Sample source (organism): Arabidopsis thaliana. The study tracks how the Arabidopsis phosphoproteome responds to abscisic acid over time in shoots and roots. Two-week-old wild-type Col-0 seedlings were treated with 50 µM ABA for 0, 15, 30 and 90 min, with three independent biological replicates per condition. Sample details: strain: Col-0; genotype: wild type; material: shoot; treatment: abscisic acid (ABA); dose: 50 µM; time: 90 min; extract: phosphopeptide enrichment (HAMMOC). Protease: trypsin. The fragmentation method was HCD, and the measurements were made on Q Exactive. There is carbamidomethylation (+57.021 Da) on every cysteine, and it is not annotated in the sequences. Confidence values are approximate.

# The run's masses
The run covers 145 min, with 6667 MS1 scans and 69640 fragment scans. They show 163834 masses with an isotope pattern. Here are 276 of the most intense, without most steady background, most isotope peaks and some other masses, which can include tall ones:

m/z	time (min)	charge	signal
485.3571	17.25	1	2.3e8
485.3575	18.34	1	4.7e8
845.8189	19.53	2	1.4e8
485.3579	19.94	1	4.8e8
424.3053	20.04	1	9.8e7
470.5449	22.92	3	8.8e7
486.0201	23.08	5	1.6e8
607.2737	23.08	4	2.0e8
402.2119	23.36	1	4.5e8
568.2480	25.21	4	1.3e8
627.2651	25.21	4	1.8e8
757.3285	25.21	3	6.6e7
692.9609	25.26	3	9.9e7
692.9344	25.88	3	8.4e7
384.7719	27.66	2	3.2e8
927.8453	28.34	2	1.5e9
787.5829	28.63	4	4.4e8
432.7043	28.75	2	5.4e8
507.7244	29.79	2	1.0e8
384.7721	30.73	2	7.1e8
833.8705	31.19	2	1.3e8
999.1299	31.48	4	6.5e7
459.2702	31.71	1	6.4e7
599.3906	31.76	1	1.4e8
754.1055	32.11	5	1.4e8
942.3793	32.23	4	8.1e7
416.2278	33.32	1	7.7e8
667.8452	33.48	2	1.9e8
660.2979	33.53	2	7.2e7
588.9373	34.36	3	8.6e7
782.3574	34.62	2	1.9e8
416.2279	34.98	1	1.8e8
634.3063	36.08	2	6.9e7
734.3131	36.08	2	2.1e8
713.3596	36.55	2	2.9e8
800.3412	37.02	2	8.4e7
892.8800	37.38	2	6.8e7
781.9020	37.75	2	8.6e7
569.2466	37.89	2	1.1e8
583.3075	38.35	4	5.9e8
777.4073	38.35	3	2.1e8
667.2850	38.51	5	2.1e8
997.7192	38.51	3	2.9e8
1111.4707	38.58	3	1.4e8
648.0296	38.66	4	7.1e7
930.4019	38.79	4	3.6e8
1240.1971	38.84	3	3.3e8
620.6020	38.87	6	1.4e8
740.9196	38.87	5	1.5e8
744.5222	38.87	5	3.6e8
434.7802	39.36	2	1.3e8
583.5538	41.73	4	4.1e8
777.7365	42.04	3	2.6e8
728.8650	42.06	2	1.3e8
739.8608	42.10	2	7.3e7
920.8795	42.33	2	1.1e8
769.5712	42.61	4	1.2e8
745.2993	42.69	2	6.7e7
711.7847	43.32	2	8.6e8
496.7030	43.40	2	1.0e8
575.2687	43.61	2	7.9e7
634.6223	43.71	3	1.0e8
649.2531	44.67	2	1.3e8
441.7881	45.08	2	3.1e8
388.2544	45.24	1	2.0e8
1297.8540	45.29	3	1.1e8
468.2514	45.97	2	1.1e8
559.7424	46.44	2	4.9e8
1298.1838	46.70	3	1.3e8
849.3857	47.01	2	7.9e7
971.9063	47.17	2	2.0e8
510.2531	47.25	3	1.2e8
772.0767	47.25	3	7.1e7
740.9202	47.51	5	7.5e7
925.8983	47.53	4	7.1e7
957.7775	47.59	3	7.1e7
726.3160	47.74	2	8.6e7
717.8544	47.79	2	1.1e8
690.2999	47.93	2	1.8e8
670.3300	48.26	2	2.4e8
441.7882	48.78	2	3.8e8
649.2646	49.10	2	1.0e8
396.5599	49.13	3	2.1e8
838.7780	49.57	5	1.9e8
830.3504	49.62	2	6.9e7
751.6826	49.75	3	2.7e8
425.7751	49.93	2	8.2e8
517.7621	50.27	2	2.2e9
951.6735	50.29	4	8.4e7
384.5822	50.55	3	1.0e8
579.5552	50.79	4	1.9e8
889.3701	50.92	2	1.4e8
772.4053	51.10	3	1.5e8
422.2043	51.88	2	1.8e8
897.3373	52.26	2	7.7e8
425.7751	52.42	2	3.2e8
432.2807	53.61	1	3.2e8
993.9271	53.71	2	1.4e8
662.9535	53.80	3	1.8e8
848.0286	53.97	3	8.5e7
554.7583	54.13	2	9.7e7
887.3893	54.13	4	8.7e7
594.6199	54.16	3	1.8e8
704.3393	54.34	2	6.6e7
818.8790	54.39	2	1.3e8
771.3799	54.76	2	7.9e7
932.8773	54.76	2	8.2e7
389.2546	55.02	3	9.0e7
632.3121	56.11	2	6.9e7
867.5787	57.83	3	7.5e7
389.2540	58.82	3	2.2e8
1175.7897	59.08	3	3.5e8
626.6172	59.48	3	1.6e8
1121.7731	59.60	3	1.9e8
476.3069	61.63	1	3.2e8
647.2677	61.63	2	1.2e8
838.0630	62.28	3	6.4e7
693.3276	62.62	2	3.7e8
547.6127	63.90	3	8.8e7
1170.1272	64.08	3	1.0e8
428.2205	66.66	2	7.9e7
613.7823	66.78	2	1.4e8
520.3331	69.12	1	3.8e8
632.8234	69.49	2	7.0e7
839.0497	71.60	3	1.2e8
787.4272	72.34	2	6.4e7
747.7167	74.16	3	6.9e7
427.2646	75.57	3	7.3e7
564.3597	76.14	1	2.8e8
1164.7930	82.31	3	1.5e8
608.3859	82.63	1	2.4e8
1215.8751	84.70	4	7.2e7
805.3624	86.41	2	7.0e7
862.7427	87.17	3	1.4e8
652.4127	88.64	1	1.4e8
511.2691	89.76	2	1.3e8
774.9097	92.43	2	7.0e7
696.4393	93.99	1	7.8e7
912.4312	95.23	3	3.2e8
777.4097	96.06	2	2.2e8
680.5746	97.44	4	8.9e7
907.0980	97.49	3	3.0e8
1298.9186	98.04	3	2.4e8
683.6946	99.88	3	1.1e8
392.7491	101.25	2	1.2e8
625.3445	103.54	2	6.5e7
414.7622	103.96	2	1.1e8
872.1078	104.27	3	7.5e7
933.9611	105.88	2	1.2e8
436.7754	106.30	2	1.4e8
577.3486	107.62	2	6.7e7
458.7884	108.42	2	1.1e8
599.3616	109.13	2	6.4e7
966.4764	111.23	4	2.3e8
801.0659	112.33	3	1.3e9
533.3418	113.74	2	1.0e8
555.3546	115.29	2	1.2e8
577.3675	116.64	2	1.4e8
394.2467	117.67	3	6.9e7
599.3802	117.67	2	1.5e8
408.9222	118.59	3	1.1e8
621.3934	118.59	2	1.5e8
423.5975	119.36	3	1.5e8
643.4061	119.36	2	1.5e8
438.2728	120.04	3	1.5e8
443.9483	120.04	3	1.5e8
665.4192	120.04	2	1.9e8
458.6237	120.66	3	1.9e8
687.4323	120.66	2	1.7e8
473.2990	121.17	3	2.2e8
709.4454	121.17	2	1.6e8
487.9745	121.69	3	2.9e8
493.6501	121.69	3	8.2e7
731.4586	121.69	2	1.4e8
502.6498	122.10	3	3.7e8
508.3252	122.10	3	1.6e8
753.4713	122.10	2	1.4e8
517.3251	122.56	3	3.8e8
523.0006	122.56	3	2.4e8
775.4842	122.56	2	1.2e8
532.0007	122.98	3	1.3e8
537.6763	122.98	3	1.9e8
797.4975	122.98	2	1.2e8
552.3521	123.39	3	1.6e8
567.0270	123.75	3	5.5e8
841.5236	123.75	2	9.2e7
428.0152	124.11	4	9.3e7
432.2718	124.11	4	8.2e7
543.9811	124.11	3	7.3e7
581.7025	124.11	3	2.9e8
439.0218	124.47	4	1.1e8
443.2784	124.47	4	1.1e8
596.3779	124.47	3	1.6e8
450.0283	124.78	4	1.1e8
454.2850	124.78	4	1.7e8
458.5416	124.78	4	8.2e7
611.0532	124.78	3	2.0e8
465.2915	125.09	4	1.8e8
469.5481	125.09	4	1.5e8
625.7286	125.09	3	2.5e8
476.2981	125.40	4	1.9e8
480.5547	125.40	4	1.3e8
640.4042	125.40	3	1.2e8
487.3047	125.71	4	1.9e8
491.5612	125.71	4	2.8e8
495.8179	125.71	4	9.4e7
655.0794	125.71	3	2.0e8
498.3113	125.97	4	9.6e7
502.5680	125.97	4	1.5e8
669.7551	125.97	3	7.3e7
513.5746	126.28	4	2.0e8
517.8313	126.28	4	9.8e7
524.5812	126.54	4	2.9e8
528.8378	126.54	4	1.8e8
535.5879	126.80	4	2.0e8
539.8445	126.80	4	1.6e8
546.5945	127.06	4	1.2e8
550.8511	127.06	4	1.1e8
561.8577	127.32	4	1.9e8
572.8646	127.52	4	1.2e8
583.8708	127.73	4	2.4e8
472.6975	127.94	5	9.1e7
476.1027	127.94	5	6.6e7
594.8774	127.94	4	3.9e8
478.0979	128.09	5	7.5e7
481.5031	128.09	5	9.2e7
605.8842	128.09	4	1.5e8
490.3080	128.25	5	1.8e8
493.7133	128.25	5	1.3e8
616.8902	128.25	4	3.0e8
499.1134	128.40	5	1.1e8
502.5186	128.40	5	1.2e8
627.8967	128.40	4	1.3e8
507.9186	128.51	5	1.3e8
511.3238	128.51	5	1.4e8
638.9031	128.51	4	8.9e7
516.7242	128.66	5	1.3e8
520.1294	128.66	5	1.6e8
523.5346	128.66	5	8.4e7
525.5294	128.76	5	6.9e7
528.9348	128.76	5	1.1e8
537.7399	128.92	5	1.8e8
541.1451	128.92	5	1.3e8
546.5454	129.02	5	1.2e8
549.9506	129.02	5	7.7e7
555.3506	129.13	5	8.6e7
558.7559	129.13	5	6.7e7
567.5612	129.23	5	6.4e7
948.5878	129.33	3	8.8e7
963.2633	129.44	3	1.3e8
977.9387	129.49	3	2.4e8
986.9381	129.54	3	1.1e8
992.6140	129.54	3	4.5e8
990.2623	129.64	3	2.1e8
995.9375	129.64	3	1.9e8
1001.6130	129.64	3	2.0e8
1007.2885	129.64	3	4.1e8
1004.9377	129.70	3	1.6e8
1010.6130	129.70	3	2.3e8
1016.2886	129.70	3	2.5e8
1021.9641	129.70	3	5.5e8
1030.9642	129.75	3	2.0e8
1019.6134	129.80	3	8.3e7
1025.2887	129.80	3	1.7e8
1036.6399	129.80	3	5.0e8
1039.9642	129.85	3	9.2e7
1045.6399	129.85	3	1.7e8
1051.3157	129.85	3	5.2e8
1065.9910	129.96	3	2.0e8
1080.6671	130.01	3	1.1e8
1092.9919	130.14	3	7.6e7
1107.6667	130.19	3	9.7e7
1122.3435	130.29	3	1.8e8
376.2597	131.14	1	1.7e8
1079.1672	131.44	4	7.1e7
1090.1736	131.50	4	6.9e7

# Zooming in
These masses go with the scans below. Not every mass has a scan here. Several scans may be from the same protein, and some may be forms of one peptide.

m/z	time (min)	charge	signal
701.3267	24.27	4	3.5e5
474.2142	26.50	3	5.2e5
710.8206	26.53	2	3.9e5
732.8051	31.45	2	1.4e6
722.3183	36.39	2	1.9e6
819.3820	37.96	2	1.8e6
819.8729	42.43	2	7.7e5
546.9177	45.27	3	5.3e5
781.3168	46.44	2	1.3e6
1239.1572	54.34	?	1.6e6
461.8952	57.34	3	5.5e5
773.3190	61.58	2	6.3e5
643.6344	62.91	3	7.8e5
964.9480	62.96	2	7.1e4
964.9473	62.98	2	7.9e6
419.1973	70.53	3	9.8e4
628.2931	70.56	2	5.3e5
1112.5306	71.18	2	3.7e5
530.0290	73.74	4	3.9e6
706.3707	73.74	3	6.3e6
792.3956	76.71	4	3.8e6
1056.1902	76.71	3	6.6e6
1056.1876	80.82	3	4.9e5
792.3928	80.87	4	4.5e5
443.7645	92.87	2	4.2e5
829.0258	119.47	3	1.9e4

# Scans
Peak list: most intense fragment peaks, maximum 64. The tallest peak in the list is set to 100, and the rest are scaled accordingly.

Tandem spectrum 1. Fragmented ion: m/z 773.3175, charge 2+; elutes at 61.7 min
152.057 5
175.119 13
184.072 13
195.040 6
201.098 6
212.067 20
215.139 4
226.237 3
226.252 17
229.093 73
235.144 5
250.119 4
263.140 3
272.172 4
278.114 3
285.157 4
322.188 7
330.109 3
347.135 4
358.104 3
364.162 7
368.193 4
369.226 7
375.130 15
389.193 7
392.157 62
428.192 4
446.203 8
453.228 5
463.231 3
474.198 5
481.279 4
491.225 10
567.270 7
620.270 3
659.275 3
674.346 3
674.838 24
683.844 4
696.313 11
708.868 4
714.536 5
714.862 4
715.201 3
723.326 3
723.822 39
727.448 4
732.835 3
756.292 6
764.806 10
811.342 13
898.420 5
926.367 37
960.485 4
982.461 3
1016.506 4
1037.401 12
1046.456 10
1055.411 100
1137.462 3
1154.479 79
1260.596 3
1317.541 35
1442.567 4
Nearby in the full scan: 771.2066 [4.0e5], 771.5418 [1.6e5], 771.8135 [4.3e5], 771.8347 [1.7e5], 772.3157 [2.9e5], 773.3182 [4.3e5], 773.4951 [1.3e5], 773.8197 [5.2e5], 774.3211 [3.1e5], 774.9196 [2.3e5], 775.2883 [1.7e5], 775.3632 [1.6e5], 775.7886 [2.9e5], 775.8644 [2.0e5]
Peak identities: 175.119 (y1), 201.098 (a2), 212.067 (b2-NH3), 229.093 (b2), 235.144 (int. YV-CO), 250.119 (int. NY-CO), 263.140 (int. YV), 278.114 (int. NY), 322.188 (y2), 364.162 (a3), 375.130 (b3-NH3), 392.157 (b3), 453.228 (y3), 463.231 (a4), 474.198 (b4-NH3), 491.225 (b4), 567.270 (y4), 620.270 (b5), 659.275 (y10^2), 696.313 (y5), 764.806 (prec-NH3^2), 811.342 (y6), 926.367 (y7), 1037.401 (y8-H2O), 1055.411 (y8), 1137.462 (y9-NH3), 1154.479 (y9), 1317.541 (y10)
Interpretation: NNYVEDDENMFR (0.99)

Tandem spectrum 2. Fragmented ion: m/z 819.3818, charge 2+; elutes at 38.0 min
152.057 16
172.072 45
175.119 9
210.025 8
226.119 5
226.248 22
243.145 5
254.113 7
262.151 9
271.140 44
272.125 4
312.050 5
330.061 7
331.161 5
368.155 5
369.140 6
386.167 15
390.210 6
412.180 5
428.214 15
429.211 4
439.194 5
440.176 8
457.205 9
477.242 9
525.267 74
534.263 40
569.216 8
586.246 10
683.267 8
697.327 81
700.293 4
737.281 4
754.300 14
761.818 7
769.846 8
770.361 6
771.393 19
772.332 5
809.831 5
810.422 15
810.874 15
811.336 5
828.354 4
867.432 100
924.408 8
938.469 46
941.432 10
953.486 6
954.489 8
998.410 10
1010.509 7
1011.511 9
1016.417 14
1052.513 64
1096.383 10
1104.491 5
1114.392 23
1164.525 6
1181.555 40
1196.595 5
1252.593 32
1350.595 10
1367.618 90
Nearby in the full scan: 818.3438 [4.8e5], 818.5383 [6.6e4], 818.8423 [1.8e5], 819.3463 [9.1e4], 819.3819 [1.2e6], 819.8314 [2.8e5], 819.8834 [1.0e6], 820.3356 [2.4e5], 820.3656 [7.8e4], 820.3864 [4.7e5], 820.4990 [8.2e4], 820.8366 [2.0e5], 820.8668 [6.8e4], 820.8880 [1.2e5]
Peak identities: 172.072 (b2), 175.119 (y1), 243.145 (a3), 254.113 (b3-NH3), 262.151 (y2), 271.140 (b3), 272.125 (int. GVD), 368.155 (b4-H2O), 369.140 (b4-NH3), 386.167 (b4), 390.210 (y3), 429.211 (a5), 439.194 (b5-H2O), 440.176 (b5-NH3), 457.205 (b5), 477.242 (y4), 534.263 (y5), 569.216 (b6-NH3), 586.246 (b6), 683.267 (b7-NH3), 697.327 (y6), 700.293 (b7), 754.300 (b8-NH3), 810.874 (prec-NH3^2), 828.354 (b9), 867.432 (y8), 924.408 (b10-NH3), 938.469 (y9), 941.432 (b10), 1052.513 (y10), 1104.491 (b11), 1164.525 (y11-NH3), 1181.555 (y11), 1252.593 (y12), 1350.595 (y13-NH3), 1367.618 (y13)
Interpretation: NGVDAENAGIYGSQSR (0.99)

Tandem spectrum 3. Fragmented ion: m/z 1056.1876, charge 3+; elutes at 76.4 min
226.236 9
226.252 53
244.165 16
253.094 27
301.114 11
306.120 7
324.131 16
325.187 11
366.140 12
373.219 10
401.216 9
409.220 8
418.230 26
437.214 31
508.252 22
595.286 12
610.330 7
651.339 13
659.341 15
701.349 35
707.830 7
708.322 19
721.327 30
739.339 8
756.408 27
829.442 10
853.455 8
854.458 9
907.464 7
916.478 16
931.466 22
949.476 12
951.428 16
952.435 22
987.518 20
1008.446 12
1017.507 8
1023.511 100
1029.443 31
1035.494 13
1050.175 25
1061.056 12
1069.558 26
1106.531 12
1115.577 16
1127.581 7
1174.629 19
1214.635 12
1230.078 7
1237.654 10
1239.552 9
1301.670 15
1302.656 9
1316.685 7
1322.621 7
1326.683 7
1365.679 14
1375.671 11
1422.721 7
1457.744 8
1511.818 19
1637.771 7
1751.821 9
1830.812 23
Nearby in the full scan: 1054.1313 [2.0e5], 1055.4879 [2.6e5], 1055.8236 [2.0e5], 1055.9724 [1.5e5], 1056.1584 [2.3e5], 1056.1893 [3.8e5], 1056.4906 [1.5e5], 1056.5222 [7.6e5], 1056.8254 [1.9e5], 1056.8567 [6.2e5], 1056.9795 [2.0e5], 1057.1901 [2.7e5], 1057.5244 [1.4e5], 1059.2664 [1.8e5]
Peak identities: 244.165 (y2), 253.094 (b2), 306.120 (b3-H2O), 324.131 (b3), 325.187 (int. PVQ), 409.220 (a4), 418.230 (y4), 437.214 (b4), 508.252 (b5), 595.286 (b6), 651.339 (y13^2), 701.349 (y7), 721.327 (b8-H3PO4), 756.408 (y15^2), 829.442 (y8), 907.464 (y19^2), 916.478 (y9), 931.466 (b10-H3PO4), 987.518 (y10), 1029.443 (b10), 1050.175 (prec-H2O^3), 1061.056 (y22-NH3^2), 1069.558 (y22^2), 1115.577 (y11), 1127.581 (b12-H3PO4), 1174.629 (y24^2), 1214.635 (y12), 1237.654 (y26-H3PO4^2), 1301.670 (y13), 1316.685 (y28-H3PO4^2), 1326.683 (b14-H3PO4), 1365.679 (y28^2), 1457.744 (y30^2), 1511.818 (y15)
Interpretation: HDAIASGS(ph)PLPVQASGSPLSVQASKPADSSPK (0.98)

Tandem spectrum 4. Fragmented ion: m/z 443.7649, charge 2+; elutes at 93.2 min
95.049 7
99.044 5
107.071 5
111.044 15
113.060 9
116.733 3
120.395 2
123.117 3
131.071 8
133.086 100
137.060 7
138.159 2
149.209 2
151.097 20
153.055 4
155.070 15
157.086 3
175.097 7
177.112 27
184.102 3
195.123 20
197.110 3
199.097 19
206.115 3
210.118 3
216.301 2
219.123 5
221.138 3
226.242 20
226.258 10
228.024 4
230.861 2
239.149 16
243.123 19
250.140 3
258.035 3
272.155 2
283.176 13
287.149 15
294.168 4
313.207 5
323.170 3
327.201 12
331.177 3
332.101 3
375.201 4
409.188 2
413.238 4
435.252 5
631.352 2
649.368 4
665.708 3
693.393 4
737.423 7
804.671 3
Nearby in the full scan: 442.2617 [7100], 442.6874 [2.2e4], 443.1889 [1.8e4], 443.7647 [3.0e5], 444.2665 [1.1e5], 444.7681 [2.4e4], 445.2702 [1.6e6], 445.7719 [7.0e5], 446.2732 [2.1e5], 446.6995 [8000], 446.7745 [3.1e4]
Peak identities: no assignments
Interpretation: unknown

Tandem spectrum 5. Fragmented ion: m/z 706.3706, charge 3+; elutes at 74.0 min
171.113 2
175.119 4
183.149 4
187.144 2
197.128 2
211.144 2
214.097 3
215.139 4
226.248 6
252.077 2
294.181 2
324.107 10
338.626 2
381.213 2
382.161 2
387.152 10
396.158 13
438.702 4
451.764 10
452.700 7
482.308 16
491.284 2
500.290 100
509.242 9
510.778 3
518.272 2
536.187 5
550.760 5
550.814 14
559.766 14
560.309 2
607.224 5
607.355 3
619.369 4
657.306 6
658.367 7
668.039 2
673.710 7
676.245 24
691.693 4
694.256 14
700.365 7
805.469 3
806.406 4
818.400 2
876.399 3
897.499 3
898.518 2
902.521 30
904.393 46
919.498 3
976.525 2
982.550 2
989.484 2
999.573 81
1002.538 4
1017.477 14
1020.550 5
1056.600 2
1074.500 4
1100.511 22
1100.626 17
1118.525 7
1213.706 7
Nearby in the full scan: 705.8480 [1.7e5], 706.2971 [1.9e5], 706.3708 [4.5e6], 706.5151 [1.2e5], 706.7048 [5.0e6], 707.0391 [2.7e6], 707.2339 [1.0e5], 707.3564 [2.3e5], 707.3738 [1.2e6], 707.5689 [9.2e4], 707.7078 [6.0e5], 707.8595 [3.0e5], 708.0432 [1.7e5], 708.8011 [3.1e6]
Peak identities: 175.119 (y1), 183.149 (int. PI-CO), 187.144 (int. IT-CO), 197.128 (int. PV), 211.144 (int. PI), 215.139 (int. IT), 294.181 (int. PPV), 324.107 (b2), 338.626 (b6-H2O^2), 381.213 (int. PPVS), 387.152 (b7-H2O^2), 396.158 (b7^2), 451.764 (y8^2), 452.700 (b8^2), 482.308 (y4), 491.284 (y9-H2O^2), 500.290 (y9^2), 509.242 (b9^2), 510.778 (b10-H3PO4^2), 518.272 (int. PPVSH), 536.187 (b4), 550.760 (b10-H2O^2), 550.814 (y10^2), 559.766 (b10^2), 607.224 (b5), 607.355 (y11^2), 619.369 (y5), 673.710 (prec-H3PO4^3), 676.245 (b6-H2O), 694.256 (b6), 700.365 (prec-H2O^3), 805.469 (y7), 818.400 (b15^2), 876.399 (a8), 897.499 (y17^2), 902.521 (y8), 904.393 (b8), 919.498 (b9-H3PO4), 982.550 (y9-NH3), 989.484 (a9), 999.573 (y9), 1017.477 (b9), 1020.550 (b10-H3PO4), 1100.511 (b10-H2O), 1100.626 (y10), 1118.525 (b10), 1213.706 (y11)
Interpretation: RS(ph)PDASPIITPPVSHPPLR (0.99)

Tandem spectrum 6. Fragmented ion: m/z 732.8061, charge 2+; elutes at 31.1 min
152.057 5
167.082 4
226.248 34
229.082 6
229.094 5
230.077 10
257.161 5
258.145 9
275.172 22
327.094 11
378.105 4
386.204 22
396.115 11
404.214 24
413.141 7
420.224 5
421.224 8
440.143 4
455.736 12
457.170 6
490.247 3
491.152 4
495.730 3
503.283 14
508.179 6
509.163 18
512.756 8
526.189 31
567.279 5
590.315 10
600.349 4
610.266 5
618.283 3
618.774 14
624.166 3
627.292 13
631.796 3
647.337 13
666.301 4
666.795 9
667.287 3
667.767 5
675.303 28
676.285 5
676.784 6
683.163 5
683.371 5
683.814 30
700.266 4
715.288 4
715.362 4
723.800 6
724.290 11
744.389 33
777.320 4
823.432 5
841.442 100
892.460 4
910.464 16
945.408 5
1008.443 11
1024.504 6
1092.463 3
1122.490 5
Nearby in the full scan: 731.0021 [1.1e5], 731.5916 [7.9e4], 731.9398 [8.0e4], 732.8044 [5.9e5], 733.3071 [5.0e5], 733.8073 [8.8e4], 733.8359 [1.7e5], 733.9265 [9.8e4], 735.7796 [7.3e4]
Peak identities: 229.082 (b2), 229.094 (int. NN), 230.077 (int. DN), 257.161 (y2-H2O), 258.145 (y2-NH3), 275.172 (y2), 386.204 (y3-H2O), 404.214 (y3), 421.224 (y8^2), 440.143 (b4-NH3), 455.736 (y9-H3PO4^2), 457.170 (b4), 503.283 (y4), 512.756 (y10-H3PO4^2), 526.189 (b5-H3PO4), 567.279 (int. PPGSVE), 590.315 (y5), 624.166 (b5), 627.292 (y12-H3PO4^2), 647.337 (y6), 667.767 (y12-NH3^2), 676.285 (y12^2), 676.784 (y12^2+i), 683.814 (prec-H3PO4^2), 723.800 (prec-H2O^2), 724.290 (prec-NH3^2), 744.389 (y7), 777.320 (b8-H3PO4), 823.432 (y8-H2O), 841.442 (y8), 910.464 (y9-H3PO4), 1008.443 (y9), 1024.504 (y10-H3PO4), 1092.463 (b11-H3PO4), 1122.490 (y10)
Interpretation: (ac)-ADNNS(ph)PPGSVEQK (0.99)

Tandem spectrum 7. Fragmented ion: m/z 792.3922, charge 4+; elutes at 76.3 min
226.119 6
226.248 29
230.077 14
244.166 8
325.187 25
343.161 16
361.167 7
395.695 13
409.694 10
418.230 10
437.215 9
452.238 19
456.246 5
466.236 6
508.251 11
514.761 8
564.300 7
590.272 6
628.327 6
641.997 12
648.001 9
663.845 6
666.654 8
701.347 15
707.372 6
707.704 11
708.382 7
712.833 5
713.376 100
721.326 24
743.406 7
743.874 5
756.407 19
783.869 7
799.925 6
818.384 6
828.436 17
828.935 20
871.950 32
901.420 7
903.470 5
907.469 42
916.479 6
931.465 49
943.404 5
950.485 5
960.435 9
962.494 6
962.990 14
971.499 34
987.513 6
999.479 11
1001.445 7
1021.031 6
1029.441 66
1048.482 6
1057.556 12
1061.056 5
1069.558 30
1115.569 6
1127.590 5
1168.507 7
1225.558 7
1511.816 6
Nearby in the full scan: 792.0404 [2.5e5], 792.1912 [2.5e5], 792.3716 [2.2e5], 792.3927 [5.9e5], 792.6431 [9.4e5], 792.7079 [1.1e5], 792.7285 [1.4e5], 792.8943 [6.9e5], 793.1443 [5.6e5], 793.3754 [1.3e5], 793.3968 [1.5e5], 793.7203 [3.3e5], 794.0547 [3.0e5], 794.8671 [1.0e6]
The same neutral mass as scan 3, in a different charge state and at about the same time. The peaks in common include that scan's y7, y9, y10, y11, y15, y15^2, y19^2 and y22^2.
Peak identities: 244.166 (y2), 325.187 (int. PVQ), 361.167 (b8-H3PO4^2), 409.694 (b9-H3PO4^2), 418.230 (y4), 437.215 (b4), 466.236 (b10-H3PO4^2), 508.251 (b5), 514.761 (b11-H3PO4^2), 564.300 (b12-H3PO4^2), 628.327 (b13-H3PO4^2), 648.001 (y20^3), 663.845 (b14-H3PO4^2), 701.347 (y7), 712.833 (b14^2), 713.376 (y22^3), 721.326 (b8-H3PO4), 756.407 (y15^2), 799.925 (y16^2), 818.384 (b9-H3PO4), 828.436 (y17^2), 828.935 (y17^2+i), 871.950 (y18^2), 907.469 (y19^2), 916.479 (y9), 931.465 (b10-H3PO4), 962.494 (y20-H2O^2), 962.990 (y20-NH3^2), 971.499 (y20^2), 987.513 (y10), 1001.445 (a10), 1021.031 (y21^2), 1029.441 (b10), 1069.558 (y22^2), 1115.569 (y11), 1127.590 (b12-H3PO4), 1225.558 (b12), 1511.816 (y15)
Interpretation: HDAIASGS(ph)PLPVQASGSPLSVQASKPADSSPK (0.75); alternatively HDAIAS(ph)GSPLPVQASGSPLSVQASKPADSSPK (0.20)
Likely also present: DNLLGPQANQTSSGSSNIDNWR/3 at m/z 792.04, with 230.077 (b2), 343.161 (b3), 456.246 (b4), 590.272 (y4), 1048.482 (y9)

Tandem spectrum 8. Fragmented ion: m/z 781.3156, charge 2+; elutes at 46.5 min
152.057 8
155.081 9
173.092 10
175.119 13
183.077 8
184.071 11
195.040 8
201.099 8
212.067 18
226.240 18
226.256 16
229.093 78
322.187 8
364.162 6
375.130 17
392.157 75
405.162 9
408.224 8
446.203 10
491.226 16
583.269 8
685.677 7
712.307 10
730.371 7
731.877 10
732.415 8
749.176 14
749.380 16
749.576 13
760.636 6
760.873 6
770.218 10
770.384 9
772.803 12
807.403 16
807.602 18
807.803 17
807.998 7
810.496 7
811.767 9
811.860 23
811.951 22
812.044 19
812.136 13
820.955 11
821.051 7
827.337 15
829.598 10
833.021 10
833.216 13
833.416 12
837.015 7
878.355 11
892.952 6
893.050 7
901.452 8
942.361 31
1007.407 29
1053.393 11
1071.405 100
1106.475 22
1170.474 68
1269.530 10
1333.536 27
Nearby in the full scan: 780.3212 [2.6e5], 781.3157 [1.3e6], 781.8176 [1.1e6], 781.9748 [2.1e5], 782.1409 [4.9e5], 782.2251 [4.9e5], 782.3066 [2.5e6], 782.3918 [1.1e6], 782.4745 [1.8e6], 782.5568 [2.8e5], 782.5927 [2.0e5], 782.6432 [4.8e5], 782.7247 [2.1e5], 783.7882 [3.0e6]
Against scan 1, the neutral mass is about 16.00 Da heavier. The peaks in common include that scan's b2, b3, b4, y1 and y2. Shifted by that mass: scan 1's y4 to 583.269, y5 to 712.307, y6 to 827.337, y7 to 942.361, y8 to 1071.405.
Peak identities: 175.119 (y1), 201.099 (a2), 212.067 (b2-NH3), 229.093 (b2), 322.187 (y2), 364.162 (a3), 375.130 (b3-NH3), 392.157 (b3), 405.162 (y6-H2O^2), 491.226 (b4), 583.269 (y4), 712.307 (y5), 772.803 (prec-NH3^2), 827.337 (y6), 942.361 (y7), 1007.407 (y8-CH4SO), 1053.393 (y8-H2O), 1071.405 (y8), 1106.475 (y9-CH4SO), 1170.474 (y9), 1333.536 (y10)
Interpretation: NNYVEDDENM(ox)FR (0.99)

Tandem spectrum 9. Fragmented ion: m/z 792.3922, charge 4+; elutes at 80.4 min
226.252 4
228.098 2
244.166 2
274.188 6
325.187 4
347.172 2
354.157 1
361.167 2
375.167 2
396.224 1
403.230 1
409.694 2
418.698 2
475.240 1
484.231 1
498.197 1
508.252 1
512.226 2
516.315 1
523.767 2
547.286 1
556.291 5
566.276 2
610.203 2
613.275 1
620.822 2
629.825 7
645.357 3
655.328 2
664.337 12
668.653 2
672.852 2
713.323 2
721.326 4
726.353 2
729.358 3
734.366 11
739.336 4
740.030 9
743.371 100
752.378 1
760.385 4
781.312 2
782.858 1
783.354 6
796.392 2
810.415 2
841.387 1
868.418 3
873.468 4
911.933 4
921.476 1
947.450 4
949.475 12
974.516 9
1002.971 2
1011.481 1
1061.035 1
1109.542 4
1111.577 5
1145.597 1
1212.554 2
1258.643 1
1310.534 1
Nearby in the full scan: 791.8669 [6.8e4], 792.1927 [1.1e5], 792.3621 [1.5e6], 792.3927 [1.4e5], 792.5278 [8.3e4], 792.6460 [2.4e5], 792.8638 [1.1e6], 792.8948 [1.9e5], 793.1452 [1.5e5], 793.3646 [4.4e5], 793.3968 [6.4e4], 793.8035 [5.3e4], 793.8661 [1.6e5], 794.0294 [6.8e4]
Peak identities: 244.166 (y2), 325.187 (int. PVQ), 361.167 (b8-H2O^2), 396.224 (int. PVQA), 409.694 (b9-H2O^2), 418.698 (b9^2), 475.240 (b10^2), 498.197 (y4), 508.252 (b5), 523.767 (b11^2), 664.337 (b14-NH3^2), 672.852 (b14^2), 721.326 (b8-H2O), 739.336 (b8), 740.030 (y22^3), 781.312 (y7), 796.392 (y15^2), 868.418 (y17^2), 911.933 (y18^2), 921.476 (a10), 947.450 (y19^2), 949.475 (b10), 1002.971 (y20-NH3^2), 1011.481 (y20^2), 1109.542 (y22^2), 1145.597 (b12)
Interpretation: HDAIASGSPLPVQASGSPLSVQASKPADSS(ph)PK (0.70); alternatively HDAIASGSPLPVQASGSPLSVQASKPADS(ph)SPK (0.20)

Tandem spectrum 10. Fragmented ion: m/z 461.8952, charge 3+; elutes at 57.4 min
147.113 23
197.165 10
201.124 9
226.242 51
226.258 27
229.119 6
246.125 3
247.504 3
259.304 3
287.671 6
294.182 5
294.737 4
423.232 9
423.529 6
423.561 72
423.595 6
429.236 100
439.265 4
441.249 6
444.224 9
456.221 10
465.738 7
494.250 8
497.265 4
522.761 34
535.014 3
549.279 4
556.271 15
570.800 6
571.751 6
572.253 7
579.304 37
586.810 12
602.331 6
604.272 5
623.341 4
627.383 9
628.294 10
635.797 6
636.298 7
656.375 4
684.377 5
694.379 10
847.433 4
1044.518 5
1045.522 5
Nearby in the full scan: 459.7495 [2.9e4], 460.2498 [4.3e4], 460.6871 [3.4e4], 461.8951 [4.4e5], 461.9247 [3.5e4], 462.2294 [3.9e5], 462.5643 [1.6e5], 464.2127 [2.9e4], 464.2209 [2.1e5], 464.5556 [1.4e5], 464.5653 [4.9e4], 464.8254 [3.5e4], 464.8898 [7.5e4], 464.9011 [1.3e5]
Peak identities: 147.113 (y1), 294.182 (y2), 423.232 (b8-H3PO4^2), 429.236 (prec-H3PO4^3), 439.265 (b5-H3PO4), 441.249 (y3), 456.221 (prec-NH3^3), 465.738 (y7-H3PO4^2), 494.250 (y8-H3PO4^2), 522.761 (y9-H3PO4^2), 556.271 (y4), 571.751 (y9^2), 572.253 (y9^2+i), 579.304 (y10-H3PO4^2), 602.331 (b6-H3PO4), 628.294 (y10^2), 684.377 (y5), 847.433 (y6), 1044.518 (y9-H3PO4), 1045.522 (y9-H3PO4+i)
Interpretation: KIGGT(ph)YKDFFK (0.99)

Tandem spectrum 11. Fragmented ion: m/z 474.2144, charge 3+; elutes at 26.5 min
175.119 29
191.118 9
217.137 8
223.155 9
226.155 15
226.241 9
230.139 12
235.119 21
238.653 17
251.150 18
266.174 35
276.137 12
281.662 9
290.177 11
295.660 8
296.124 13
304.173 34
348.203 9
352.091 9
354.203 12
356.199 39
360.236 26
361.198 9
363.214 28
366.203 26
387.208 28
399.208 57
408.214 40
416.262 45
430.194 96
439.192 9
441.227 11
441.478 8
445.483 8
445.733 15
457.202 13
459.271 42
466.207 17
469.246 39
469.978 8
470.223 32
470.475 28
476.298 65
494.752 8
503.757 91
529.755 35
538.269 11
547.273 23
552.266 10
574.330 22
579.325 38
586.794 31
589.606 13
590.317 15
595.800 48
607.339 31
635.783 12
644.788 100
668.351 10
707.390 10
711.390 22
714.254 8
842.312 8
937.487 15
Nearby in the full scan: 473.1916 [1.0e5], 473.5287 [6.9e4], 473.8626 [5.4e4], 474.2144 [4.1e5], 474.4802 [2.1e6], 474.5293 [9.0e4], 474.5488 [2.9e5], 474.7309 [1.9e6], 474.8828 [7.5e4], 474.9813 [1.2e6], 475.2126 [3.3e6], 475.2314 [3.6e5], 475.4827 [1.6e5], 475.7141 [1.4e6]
Peak identities: 175.119 (y1), 276.137 (b2), 416.262 (y4), 579.325 (y5), 707.390 (y6), 714.254 (b5), 842.312 (b6)
Interpretation: KM(ox)T(ph)QEQYGALR (0.90)

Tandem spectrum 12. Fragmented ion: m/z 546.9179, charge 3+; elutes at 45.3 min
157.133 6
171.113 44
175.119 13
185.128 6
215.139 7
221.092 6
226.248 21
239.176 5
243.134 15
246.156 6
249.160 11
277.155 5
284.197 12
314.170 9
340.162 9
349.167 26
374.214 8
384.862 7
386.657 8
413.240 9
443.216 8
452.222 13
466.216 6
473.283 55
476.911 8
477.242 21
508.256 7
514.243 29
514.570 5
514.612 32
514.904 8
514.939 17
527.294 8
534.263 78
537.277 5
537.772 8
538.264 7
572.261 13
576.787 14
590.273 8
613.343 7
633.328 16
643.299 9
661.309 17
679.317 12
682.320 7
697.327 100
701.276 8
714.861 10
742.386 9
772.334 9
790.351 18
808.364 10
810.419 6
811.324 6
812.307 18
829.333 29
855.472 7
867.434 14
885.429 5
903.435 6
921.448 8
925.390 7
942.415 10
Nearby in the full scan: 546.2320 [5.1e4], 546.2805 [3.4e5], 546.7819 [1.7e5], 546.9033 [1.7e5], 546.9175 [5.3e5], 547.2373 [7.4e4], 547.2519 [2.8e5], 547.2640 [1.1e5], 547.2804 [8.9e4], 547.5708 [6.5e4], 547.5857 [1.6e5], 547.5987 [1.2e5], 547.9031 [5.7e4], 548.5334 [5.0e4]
Compared with scan 2, this peptide measures about 0.98 Da heavier. The peaks in common include that scan's y1, y4, y5, y6 and y8. Moved by the same mass: that scan's b7 to 701.276, b9 to 829.333, b10 to 942.415.
Peak identities: 175.119 (y1), 340.162 (y6-H2O^2), 349.167 (y6^2), 477.242 (y4), 534.263 (y5), 679.317 (y6-H2O), 697.327 (y6), 701.276 (b7), 810.419 (y7), 811.324 (b9-H2O), 812.307 (b9-NH3), 829.333 (b9), 867.434 (y8), 921.448 (y9-NH3), 925.390 (b10-NH3), 942.415 (b10)
Interpretation: N(deam)GVDAENAGIYGSQSR (0.70); alternatively NGVDAEN(deam)AGIYGSQSR (0.15)

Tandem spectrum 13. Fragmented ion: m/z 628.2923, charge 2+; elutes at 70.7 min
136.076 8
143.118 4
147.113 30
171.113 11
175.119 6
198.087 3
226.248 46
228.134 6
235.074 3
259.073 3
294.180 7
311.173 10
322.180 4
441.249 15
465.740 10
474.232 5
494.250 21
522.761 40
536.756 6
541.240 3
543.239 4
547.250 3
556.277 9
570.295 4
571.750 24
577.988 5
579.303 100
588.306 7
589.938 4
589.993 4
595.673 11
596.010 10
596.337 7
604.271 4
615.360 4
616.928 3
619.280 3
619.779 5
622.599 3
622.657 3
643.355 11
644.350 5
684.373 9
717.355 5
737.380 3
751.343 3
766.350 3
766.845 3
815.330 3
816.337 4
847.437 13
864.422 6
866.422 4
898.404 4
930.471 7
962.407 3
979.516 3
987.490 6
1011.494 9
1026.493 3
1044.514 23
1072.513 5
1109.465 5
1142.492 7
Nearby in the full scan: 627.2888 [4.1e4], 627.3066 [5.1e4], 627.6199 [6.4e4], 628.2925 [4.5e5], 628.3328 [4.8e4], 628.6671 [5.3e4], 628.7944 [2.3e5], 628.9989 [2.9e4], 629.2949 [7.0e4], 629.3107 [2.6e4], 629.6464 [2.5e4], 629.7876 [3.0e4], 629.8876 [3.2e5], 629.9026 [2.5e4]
Relative to scan 10, the neutral mass is about 128.09 Da lighter. Shared peaks include that scan's y1, y2, y3, y4, y5, y6 and y9^2.
Peak identities: 136.076 (imm Y), 143.118 (a2), 147.113 (y1), 171.113 (b2), 228.134 (b3), 294.180 (y2), 311.173 (b4-H3PO4), 441.249 (y3), 465.740 (y7-H3PO4^2), 474.232 (b5-H3PO4), 494.250 (y8-H3PO4^2), 522.761 (y9-H3PO4^2), 543.239 (y8^2), 556.277 (y4), 571.750 (y9^2), 579.303 (prec-H3PO4^2), 619.280 (prec-H2O^2), 619.779 (prec-NH3^2), 684.373 (y5), 717.355 (b7-H3PO4), 815.330 (b7), 847.437 (y6), 864.422 (b8-H3PO4), 930.471 (y7-H3PO4), 962.407 (b8), 987.490 (y8-H3PO4), 1011.494 (b9-H3PO4), 1044.514 (y9-H3PO4), 1109.465 (b9), 1142.492 (y9)
Interpretation: IGGT(ph)YKDFFK (0.99)

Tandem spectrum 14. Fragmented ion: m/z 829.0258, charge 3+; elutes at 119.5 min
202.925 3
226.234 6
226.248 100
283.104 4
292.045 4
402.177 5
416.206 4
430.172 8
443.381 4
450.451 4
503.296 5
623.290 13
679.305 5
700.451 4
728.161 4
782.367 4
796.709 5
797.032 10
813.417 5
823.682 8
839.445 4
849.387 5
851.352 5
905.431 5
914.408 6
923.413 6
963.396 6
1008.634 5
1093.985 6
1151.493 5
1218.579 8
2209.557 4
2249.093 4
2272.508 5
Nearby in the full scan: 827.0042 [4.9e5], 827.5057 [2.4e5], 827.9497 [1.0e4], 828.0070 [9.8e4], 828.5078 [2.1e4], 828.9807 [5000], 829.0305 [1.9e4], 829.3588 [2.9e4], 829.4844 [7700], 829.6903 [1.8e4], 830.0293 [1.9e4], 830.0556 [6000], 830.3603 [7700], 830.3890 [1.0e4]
Peak identities: no assignments
Interpretation: unknown

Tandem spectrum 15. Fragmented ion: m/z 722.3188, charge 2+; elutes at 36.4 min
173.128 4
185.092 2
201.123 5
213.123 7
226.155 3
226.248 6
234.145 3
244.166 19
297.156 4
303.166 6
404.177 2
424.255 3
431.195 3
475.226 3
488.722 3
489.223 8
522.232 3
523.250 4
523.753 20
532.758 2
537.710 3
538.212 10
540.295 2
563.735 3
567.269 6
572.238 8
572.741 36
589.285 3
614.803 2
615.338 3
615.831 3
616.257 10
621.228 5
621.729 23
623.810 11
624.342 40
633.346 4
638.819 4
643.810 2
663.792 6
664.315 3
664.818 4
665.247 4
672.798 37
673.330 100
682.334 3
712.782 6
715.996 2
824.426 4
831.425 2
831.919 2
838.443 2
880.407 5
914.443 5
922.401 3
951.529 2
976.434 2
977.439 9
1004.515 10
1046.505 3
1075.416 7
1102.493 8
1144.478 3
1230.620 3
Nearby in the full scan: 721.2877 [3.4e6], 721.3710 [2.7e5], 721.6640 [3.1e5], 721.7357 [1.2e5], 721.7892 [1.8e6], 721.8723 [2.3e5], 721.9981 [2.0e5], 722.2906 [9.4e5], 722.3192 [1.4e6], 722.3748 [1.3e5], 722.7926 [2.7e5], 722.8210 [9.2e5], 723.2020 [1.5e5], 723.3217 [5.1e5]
Peak identities: 226.155 (y2-H2O), 244.166 (y2), 297.156 (b3-H3PO4), 424.255 (y4-H3PO4), 522.232 (y4), 540.295 (y9-H3PO4^2), 589.285 (y9^2), 638.819 (y10^2), 673.330 (prec-H3PO4^2), 824.426 (b7-H3PO4), 838.443 (y7-H3PO4), 922.401 (b7), 951.529 (y8-H3PO4), 1102.493 (b9-H3PO4)
Interpretation: S(ph)VQIEREPT(ph)PK (0.99)

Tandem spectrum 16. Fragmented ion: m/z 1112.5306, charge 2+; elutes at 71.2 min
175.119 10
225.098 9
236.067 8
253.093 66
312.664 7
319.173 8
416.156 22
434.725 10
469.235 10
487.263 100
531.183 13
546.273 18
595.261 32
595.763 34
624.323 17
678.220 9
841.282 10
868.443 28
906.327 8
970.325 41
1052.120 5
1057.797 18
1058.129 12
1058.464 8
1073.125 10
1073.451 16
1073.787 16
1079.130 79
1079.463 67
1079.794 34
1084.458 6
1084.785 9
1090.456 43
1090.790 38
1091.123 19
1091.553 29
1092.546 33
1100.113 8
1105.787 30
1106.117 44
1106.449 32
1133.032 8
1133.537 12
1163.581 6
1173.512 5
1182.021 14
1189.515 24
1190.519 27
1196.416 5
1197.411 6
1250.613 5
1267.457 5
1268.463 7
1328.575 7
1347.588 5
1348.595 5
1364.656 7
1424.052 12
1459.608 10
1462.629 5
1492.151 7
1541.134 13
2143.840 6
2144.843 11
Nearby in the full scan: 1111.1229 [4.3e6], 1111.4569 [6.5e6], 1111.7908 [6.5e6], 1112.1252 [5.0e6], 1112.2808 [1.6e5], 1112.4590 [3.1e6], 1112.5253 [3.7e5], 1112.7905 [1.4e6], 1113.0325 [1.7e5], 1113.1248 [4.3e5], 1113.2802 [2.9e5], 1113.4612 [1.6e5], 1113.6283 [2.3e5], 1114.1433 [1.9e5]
Peak identities: no assignments
Interpretation: no peptide assigned

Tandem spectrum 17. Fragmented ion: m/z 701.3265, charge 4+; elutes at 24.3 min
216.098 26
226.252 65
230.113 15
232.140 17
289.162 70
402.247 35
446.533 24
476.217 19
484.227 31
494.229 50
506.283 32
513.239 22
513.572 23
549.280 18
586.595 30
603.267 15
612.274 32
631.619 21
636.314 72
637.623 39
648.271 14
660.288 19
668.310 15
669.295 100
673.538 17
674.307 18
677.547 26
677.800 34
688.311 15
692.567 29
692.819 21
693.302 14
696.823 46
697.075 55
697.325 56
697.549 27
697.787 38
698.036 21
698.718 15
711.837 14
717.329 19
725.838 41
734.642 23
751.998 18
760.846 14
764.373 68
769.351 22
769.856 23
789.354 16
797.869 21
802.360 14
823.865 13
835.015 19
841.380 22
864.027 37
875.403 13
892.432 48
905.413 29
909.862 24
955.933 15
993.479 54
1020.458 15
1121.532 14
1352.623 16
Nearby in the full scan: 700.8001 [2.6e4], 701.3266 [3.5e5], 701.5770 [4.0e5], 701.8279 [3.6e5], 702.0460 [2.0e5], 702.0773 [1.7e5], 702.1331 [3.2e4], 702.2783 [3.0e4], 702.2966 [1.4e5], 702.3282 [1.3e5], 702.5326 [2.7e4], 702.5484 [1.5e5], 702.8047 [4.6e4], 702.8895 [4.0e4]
Peak identities: 216.098 (int. SQ), 230.113 (int. QT), 232.140 (y2), 289.162 (y3), 402.247 (y4), 446.533 (b13^3), 476.217 (b9^2), 484.227 (b14^3), 513.239 (b15^3), 513.572 (b15^3+i), 549.280 (y5), 603.267 (b12-H2O^2), 612.274 (b12^2), 636.314 (y6), 637.623 (b19^3), 660.288 (b13-H2O^2), 669.295 (b13^2), 696.823 (prec-H2O^4), 697.075 (prec-NH3^4), 697.325 (prec-NH3^4+i), 717.329 (b14-NH3^2), 725.838 (b14^2), 760.846 (b15-NH3^2), 764.373 (y7), 769.351 (b15^2), 769.856 (b15^2+i), 789.354 (b16-NH3^2), 797.869 (b16^2), 841.380 (b17^2), 875.403 (y8-NH3), 892.432 (y8), 905.413 (b18^2), 955.933 (b19^2), 993.479 (y9), 1121.532 (y10), 1352.623 (y13)
Interpretation: HNKPANSSN(deam)GSQNLSGSQTQQSM(ox)IGGR (0.65); alternatively HN(deam)KPANSSNGSQNLSGSQTQQSM(ox)IGGR (0.15); alternatively HNKPAN(deam)SSNGSQNLSGSQTQQSM(ox)IGGR (0.10)

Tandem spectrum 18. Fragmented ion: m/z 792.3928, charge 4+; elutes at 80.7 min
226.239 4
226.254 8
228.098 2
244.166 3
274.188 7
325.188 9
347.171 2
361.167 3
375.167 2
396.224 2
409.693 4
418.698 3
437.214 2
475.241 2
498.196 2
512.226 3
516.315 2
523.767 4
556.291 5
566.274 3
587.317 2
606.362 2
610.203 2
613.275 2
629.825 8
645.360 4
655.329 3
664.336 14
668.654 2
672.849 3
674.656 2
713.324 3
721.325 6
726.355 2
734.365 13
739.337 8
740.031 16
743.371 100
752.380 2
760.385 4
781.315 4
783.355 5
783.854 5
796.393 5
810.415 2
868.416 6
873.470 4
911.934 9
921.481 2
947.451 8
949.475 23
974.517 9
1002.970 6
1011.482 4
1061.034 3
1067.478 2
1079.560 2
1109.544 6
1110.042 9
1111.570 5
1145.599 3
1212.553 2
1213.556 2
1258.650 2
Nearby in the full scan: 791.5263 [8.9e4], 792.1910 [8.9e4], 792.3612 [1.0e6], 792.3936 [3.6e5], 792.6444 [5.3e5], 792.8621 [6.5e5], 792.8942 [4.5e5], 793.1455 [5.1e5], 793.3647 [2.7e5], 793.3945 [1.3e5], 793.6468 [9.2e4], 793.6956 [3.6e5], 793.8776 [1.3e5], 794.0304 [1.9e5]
Peak identities: 244.166 (y2), 325.188 (int. PVQ), 361.167 (b8-H2O^2), 396.224 (int. PVQA), 409.693 (b9-H2O^2), 418.698 (b9^2), 437.214 (b4), 475.241 (b10^2), 498.196 (y4), 523.767 (b11^2), 606.362 (int. PLPVQA), 664.336 (b14-NH3^2), 672.849 (b14^2), 674.656 (y20^3), 721.325 (b8-H2O), 739.337 (b8), 740.031 (y22^3), 781.315 (y7), 796.393 (y15^2), 868.416 (y17^2), 911.934 (y18^2), 921.481 (a10), 947.451 (y19^2), 949.475 (b10), 1002.970 (y20-NH3^2), 1011.482 (y20^2), 1067.478 (y10), 1109.544 (y22^2), 1110.042 (y22^2+i), 1145.599 (b12)
Interpretation: HDAIASGSPLPVQASGSPLSVQASKPADSS(ph)PK (0.70); alternatively HDAIASGSPLPVQASGSPLSVQASKPADS(ph)SPK (0.20)

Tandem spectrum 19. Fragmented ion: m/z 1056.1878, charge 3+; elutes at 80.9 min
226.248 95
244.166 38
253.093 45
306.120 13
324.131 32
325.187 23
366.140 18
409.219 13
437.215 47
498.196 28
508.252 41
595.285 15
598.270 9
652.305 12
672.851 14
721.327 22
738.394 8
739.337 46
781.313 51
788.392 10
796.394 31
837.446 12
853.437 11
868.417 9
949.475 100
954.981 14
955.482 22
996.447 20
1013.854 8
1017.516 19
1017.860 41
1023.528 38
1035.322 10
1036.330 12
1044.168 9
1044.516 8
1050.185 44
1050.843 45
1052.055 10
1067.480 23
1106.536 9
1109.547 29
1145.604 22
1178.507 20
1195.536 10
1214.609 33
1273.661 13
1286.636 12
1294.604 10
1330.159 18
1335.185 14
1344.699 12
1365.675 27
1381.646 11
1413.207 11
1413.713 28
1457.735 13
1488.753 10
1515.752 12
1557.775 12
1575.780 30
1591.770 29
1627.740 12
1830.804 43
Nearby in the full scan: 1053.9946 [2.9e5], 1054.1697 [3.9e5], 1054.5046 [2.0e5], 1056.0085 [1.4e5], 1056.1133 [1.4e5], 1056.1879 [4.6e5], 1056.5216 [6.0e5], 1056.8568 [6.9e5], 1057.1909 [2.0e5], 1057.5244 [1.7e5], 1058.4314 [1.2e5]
The same precursor as scan 3, but 5 min later. A modification may sit on another residue here, which would move the fragments between the two sites. Recurring here: that scan's b2, b3, b4, b5, b6, y2, y28^2 and y30^2.
Peak identities: 244.166 (y2), 253.093 (b2), 306.120 (b3-H2O), 324.131 (b3), 325.187 (int. PVQ), 409.219 (a4), 437.215 (b4), 498.196 (y4), 508.252 (b5), 595.285 (b6), 598.270 (y11^2), 652.305 (b7), 672.851 (b14^2), 721.327 (b8-H2O), 739.337 (b8), 781.313 (y7), 788.392 (b17^2), 796.394 (y15^2), 868.417 (y17^2), 949.475 (b10), 996.447 (y9), 1023.528 (prec-H3PO4^3), 1050.185 (prec-H2O^3), 1067.480 (y10), 1109.547 (y22^2), 1145.604 (b12), 1178.507 (y11-NH3), 1195.536 (y11), 1214.609 (y24^2), 1273.661 (b13), 1286.636 (y26^2), 1294.604 (y12), 1330.159 (y27^2), 1335.185 (b28^2), 1344.699 (b14), 1365.675 (y28^2), 1381.646 (y13), 1413.207 (b30-H3PO4^2), 1413.713 (b15-H2O), 1457.735 (y30^2), 1488.753 (b16), 1557.775 (b17-H2O), 1575.780 (b17), 1591.770 (y15)
Interpretation: HDAIASGSPLPVQASGSPLSVQASKPADSS(ph)PK (0.80); alternatively HDAIASGSPLPVQASGSPLSVQASKPADS(ph)SPK (0.20)

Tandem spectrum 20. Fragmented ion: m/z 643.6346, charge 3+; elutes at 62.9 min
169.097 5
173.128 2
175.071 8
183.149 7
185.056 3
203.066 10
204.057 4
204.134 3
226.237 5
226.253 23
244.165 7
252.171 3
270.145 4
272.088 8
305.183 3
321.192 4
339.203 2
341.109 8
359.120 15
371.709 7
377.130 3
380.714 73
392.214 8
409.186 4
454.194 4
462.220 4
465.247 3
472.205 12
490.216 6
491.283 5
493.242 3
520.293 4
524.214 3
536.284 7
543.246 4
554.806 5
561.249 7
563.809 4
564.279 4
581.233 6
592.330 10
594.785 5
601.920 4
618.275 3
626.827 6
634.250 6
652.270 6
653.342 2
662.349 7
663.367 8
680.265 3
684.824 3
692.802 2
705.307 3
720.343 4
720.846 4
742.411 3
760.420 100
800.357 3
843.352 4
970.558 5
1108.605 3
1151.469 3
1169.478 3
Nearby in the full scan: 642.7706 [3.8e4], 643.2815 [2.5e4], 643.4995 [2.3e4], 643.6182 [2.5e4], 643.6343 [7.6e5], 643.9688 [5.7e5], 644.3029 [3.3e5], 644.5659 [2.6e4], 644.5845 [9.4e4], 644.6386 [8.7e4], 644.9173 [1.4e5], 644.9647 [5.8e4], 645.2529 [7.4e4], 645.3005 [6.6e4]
Peak identities: 169.097 (int. PA), 175.071 (a2), 185.056 (b2-H2O), 203.066 (b2), 204.134 (y2), 270.145 (int. PAT), 272.088 (b3-H2O), 305.183 (y3), 359.120 (b4-H2O), 371.709 (y8-H2O^2), 377.130 (b4), 380.714 (y8^2), 392.214 (y4), 462.220 (a5), 472.205 (b5-H2O), 490.216 (b5), 491.283 (y5), 520.293 (y11-H3PO4^2), 543.246 (b6-H2O), 561.249 (b6), 563.809 (y12-H3PO4^2), 592.330 (y6), 618.275 (b7), 663.367 (y7), 684.824 (y14^2), 705.307 (b8), 720.343 (y15^2), 720.846 (y15^2+i), 742.411 (y8-H2O), 760.420 (y8), 970.558 (y10), 1151.469 (b12-H2O), 1169.478 (b12)
Interpretation: DSSSIAGSSS(ph)PIPATVSTGK (0.95)

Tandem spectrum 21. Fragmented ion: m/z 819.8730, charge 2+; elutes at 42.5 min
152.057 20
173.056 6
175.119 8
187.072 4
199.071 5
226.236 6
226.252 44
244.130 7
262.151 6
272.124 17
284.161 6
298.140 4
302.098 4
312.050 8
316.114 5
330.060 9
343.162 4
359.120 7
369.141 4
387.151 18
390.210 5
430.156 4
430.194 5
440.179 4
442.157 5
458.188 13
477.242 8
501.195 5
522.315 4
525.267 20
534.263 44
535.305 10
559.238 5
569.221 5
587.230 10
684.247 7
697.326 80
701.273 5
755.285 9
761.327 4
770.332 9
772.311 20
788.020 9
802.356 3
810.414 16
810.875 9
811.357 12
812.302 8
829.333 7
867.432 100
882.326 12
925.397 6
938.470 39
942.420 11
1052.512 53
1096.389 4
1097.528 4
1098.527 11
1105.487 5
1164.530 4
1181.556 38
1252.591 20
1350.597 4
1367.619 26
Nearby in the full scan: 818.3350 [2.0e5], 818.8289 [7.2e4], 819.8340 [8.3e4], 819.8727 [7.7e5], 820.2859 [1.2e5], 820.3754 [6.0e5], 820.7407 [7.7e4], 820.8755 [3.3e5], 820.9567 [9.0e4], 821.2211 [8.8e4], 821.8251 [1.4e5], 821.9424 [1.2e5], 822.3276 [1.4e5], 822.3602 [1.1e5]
Against scan 2, this peptide measures about 0.98 Da heavier. Recurring here: that scan's y5, y6, y8, y9, y10, y11, y12 and y13. Shifted by that mass: scan 2's b2 to 173.056, b3 to 272.124, b4 to 387.151, b5 to 458.188, b6 to 587.230.
Peak identities: 173.056 (b2), 175.119 (y1), 187.072 (int. DA), 244.130 (a3), 262.151 (y2), 272.124 (b3), 316.114 (int. DAE), 343.162 (int. GVDA), 369.141 (b4-H2O), 387.151 (b4), 390.210 (y3), 430.156 (int. DAEN), 430.194 (a5), 440.179 (b5-H2O), 458.188 (b5), 477.242 (y4), 534.263 (y5), 559.238 (a6), 569.221 (b6-H2O), 587.230 (b6), 684.247 (b7-NH3), 697.326 (y6), 701.273 (b7), 755.285 (b8-NH3), 772.311 (b8), 810.414 (y7), 811.357 (prec-NH3^2), 812.302 (b9-NH3), 829.333 (b9), 867.432 (y8), 925.397 (b10-NH3), 938.470 (y9), 942.420 (b10), 1052.512 (y10), 1105.487 (b11), 1164.530 (y11-NH3), 1181.556 (y11), 1252.591 (y12), 1350.597 (y13-NH3), 1367.619 (y13)
Interpretation: N(deam)GVDAENAGIYGSQSR (0.99)

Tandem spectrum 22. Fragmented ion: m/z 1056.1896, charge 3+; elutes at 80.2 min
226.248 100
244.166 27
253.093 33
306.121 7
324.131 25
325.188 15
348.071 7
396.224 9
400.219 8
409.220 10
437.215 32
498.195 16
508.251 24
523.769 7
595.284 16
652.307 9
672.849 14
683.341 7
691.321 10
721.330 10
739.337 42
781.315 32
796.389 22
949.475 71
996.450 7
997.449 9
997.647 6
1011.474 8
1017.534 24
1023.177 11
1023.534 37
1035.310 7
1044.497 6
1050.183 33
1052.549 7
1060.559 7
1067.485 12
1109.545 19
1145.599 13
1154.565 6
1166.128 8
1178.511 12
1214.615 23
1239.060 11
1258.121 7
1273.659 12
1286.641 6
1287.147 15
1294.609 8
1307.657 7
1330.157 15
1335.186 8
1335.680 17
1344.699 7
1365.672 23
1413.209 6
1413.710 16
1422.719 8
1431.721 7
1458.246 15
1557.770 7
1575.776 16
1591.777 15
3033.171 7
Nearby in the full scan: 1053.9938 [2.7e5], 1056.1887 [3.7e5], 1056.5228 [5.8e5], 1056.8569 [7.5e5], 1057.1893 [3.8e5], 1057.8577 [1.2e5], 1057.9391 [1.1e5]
The same precursor as scan 3, but 4 min later. A modification may sit on another residue here, which would move the fragments between the two sites. Recurring here: that scan's b2, b3, b4, b5, b6, y2 and y28^2.
Peak identities: 244.166 (y2), 253.093 (b2), 306.121 (b3-H2O), 324.131 (b3), 325.188 (int. PVQ), 396.224 (int. PVQA), 400.219 (y4-H3PO4), 409.220 (a4), 437.215 (b4), 498.195 (y4), 508.251 (b5), 523.769 (b11^2), 595.284 (b6), 652.307 (b7), 672.849 (b14^2), 683.341 (y7-H3PO4), 691.321 (y13^2), 721.330 (b8-H2O), 739.337 (b8), 781.315 (y7), 796.389 (y15^2), 949.475 (b10), 996.450 (y9), 1011.474 (y20^2), 1023.534 (prec-H3PO4^3), 1050.183 (prec-H2O^3), 1060.559 (y22-H3PO4^2), 1067.485 (y10), 1109.545 (y22^2), 1145.599 (b12), 1178.511 (y11-NH3), 1214.615 (y24^2), 1258.121 (y25^2), 1273.659 (b13), 1286.641 (y26^2), 1287.147 (y26^2+i), 1294.609 (y12), 1330.157 (y27^2), 1335.186 (b28^2), 1335.680 (b28^2+i), 1344.699 (b14), 1365.672 (y28^2), 1413.209 (b30-H3PO4^2), 1413.710 (b15-H2O), 1431.721 (b15), 1557.770 (b17-H2O), 1575.776 (b17), 1591.777 (y15)
Interpretation: HDAIASGSPLPVQASGSPLSVQASKPADSS(ph)PK (0.75); alternatively HDAIASGSPLPVQASGSPLSVQASKPADS(ph)SPK (0.20)

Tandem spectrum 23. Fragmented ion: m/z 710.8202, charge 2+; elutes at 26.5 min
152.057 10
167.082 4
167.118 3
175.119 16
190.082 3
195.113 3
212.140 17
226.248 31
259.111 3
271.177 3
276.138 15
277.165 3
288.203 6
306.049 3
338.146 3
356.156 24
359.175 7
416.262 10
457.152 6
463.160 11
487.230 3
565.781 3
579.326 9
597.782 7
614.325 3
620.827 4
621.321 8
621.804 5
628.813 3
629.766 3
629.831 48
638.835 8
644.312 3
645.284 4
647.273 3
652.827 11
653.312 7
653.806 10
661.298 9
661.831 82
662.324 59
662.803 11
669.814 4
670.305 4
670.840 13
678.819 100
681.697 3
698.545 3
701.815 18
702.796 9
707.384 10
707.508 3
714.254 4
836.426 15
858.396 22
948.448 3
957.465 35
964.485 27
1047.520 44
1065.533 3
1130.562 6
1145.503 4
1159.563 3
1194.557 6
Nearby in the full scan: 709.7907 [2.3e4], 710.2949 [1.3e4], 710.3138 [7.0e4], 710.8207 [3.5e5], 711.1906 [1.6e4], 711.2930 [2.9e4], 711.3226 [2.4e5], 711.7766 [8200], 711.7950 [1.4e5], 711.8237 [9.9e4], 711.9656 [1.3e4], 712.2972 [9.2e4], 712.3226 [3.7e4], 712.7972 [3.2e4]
The same neutral mass as scan 11, in a different charge state and at about the same time. Recurring here: that scan's b2, b5, y1, y4, y5 and y6.
Peak identities: 175.119 (y1), 212.140 (b2-CH4SO), 259.111 (b2-NH3), 271.177 (y2-NH3), 276.138 (b2), 288.203 (y2), 359.175 (b3-H3PO4), 416.262 (y4), 457.152 (b3), 487.230 (b4-H3PO4), 579.326 (y5), 597.782 (y10-H3PO4^2), 661.831 (prec-H3PO4^2), 678.819 (prec-CH4SO^2), 701.815 (prec-H2O^2), 707.384 (y6), 714.254 (b5), 836.426 (y7), 964.485 (y8), 1047.520 (y9-H3PO4), 1145.503 (y9), 1194.557 (y10-H3PO4)
Interpretation: KM(ox)T(ph)QEQYGALR (0.99)

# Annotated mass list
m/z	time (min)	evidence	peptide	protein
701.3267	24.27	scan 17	HNKPANSSN(deam)GSQNLSGSQTQQSM(ox)IGGR (site uncertain)	TOL6
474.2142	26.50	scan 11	KM(ox)T(ph)QEQYGALR	GATA-type transcription activator N-terminal domain-containing protein (A0A384KZA2)
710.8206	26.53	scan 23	KM(ox)T(ph)QEQYGALR	GATA-type transcription activator N-terminal domain-containing protein (A0A384KZA2)
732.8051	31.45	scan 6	(ac)-ADNNS(ph)PPGSVEQK	NMT1
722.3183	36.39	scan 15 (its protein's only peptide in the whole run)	S(ph)VQIEREPT(ph)PK	SRL1 (rests on one peptide)
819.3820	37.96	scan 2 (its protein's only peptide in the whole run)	NGVDAENAGIYGSQSR	LTD (rests on one peptide)
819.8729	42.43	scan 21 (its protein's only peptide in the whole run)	N(deam)GVDAENAGIYGSQSR	LTD (rests on one peptide)
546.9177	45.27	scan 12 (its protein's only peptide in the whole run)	N(deam)GVDAENAGIYGSQSR (site uncertain)	LTD (rests on one peptide)
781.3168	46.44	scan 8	NNYVEDDENM(ox)FR	NMT1
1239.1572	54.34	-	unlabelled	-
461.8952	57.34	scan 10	KIGGT(ph)YKDFFK	GATA-type transcription activator N-terminal domain-containing protein (A0A384KZA2)
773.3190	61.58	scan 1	NNYVEDDENMFR	NMT1
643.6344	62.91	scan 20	DSSSIAGSSS(ph)PIPATVSTGK	TOL6
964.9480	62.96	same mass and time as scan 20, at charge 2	DSSSIAGSSS(ph)PIPATVSTGK	TOL6
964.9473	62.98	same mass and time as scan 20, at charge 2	DSSSIAGSSS(ph)PIPATVSTGK	TOL6
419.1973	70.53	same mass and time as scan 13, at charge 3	IGGT(ph)YKDFFK	GATA-type transcription activator N-terminal domain-containing protein (A0A384KZA2)
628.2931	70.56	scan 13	IGGT(ph)YKDFFK	GATA-type transcription activator N-terminal domain-containing protein (A0A384KZA2)
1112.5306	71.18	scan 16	unlabelled	-
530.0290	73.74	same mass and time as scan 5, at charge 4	RS(ph)PDASPIITPPVSHPPLR	TOL6
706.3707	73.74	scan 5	RS(ph)PDASPIITPPVSHPPLR	TOL6
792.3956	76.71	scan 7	HDAIASGS(ph)PLPVQASGSPLSVQASKPADSSPK (site uncertain)	TOL6
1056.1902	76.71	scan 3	HDAIASGS(ph)PLPVQASGSPLSVQASKPADSSPK	TOL6
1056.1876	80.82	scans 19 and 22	HDAIASGSPLPVQASGSPLSVQASKPADSS(ph)PK (site uncertain)	TOL6
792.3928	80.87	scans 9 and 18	HDAIASGSPLPVQASGSPLSVQASKPADSS(ph)PK (site uncertain)	TOL6
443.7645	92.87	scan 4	unlabelled	-
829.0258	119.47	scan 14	unlabelled	-

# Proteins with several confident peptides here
- Scans 1, 6 and 8: 2 peptides of Glycylpeptide N-tetradecanoyltransferase 1 (NMT1, Q9LTR9). These scans cover residues 2-14 and 114-125 of its 434 residues.
- Scans 3, 5, 7, 9, 17, 18, 19, 20 and 22: 4 peptides of TOM1-like protein 6 (TOL6, O80910). These scans cover residues 146-164, 312-343, 349-368 and 642-668 of its 671 residues.
- Scans 10, 11, 13 and 23: 3 peptides of GATA-type transcription activator N-terminal domain-containing protein (At3g56290, A0A384KZA2). These scans cover residues 91-101 and 103-113 of its 173 residues.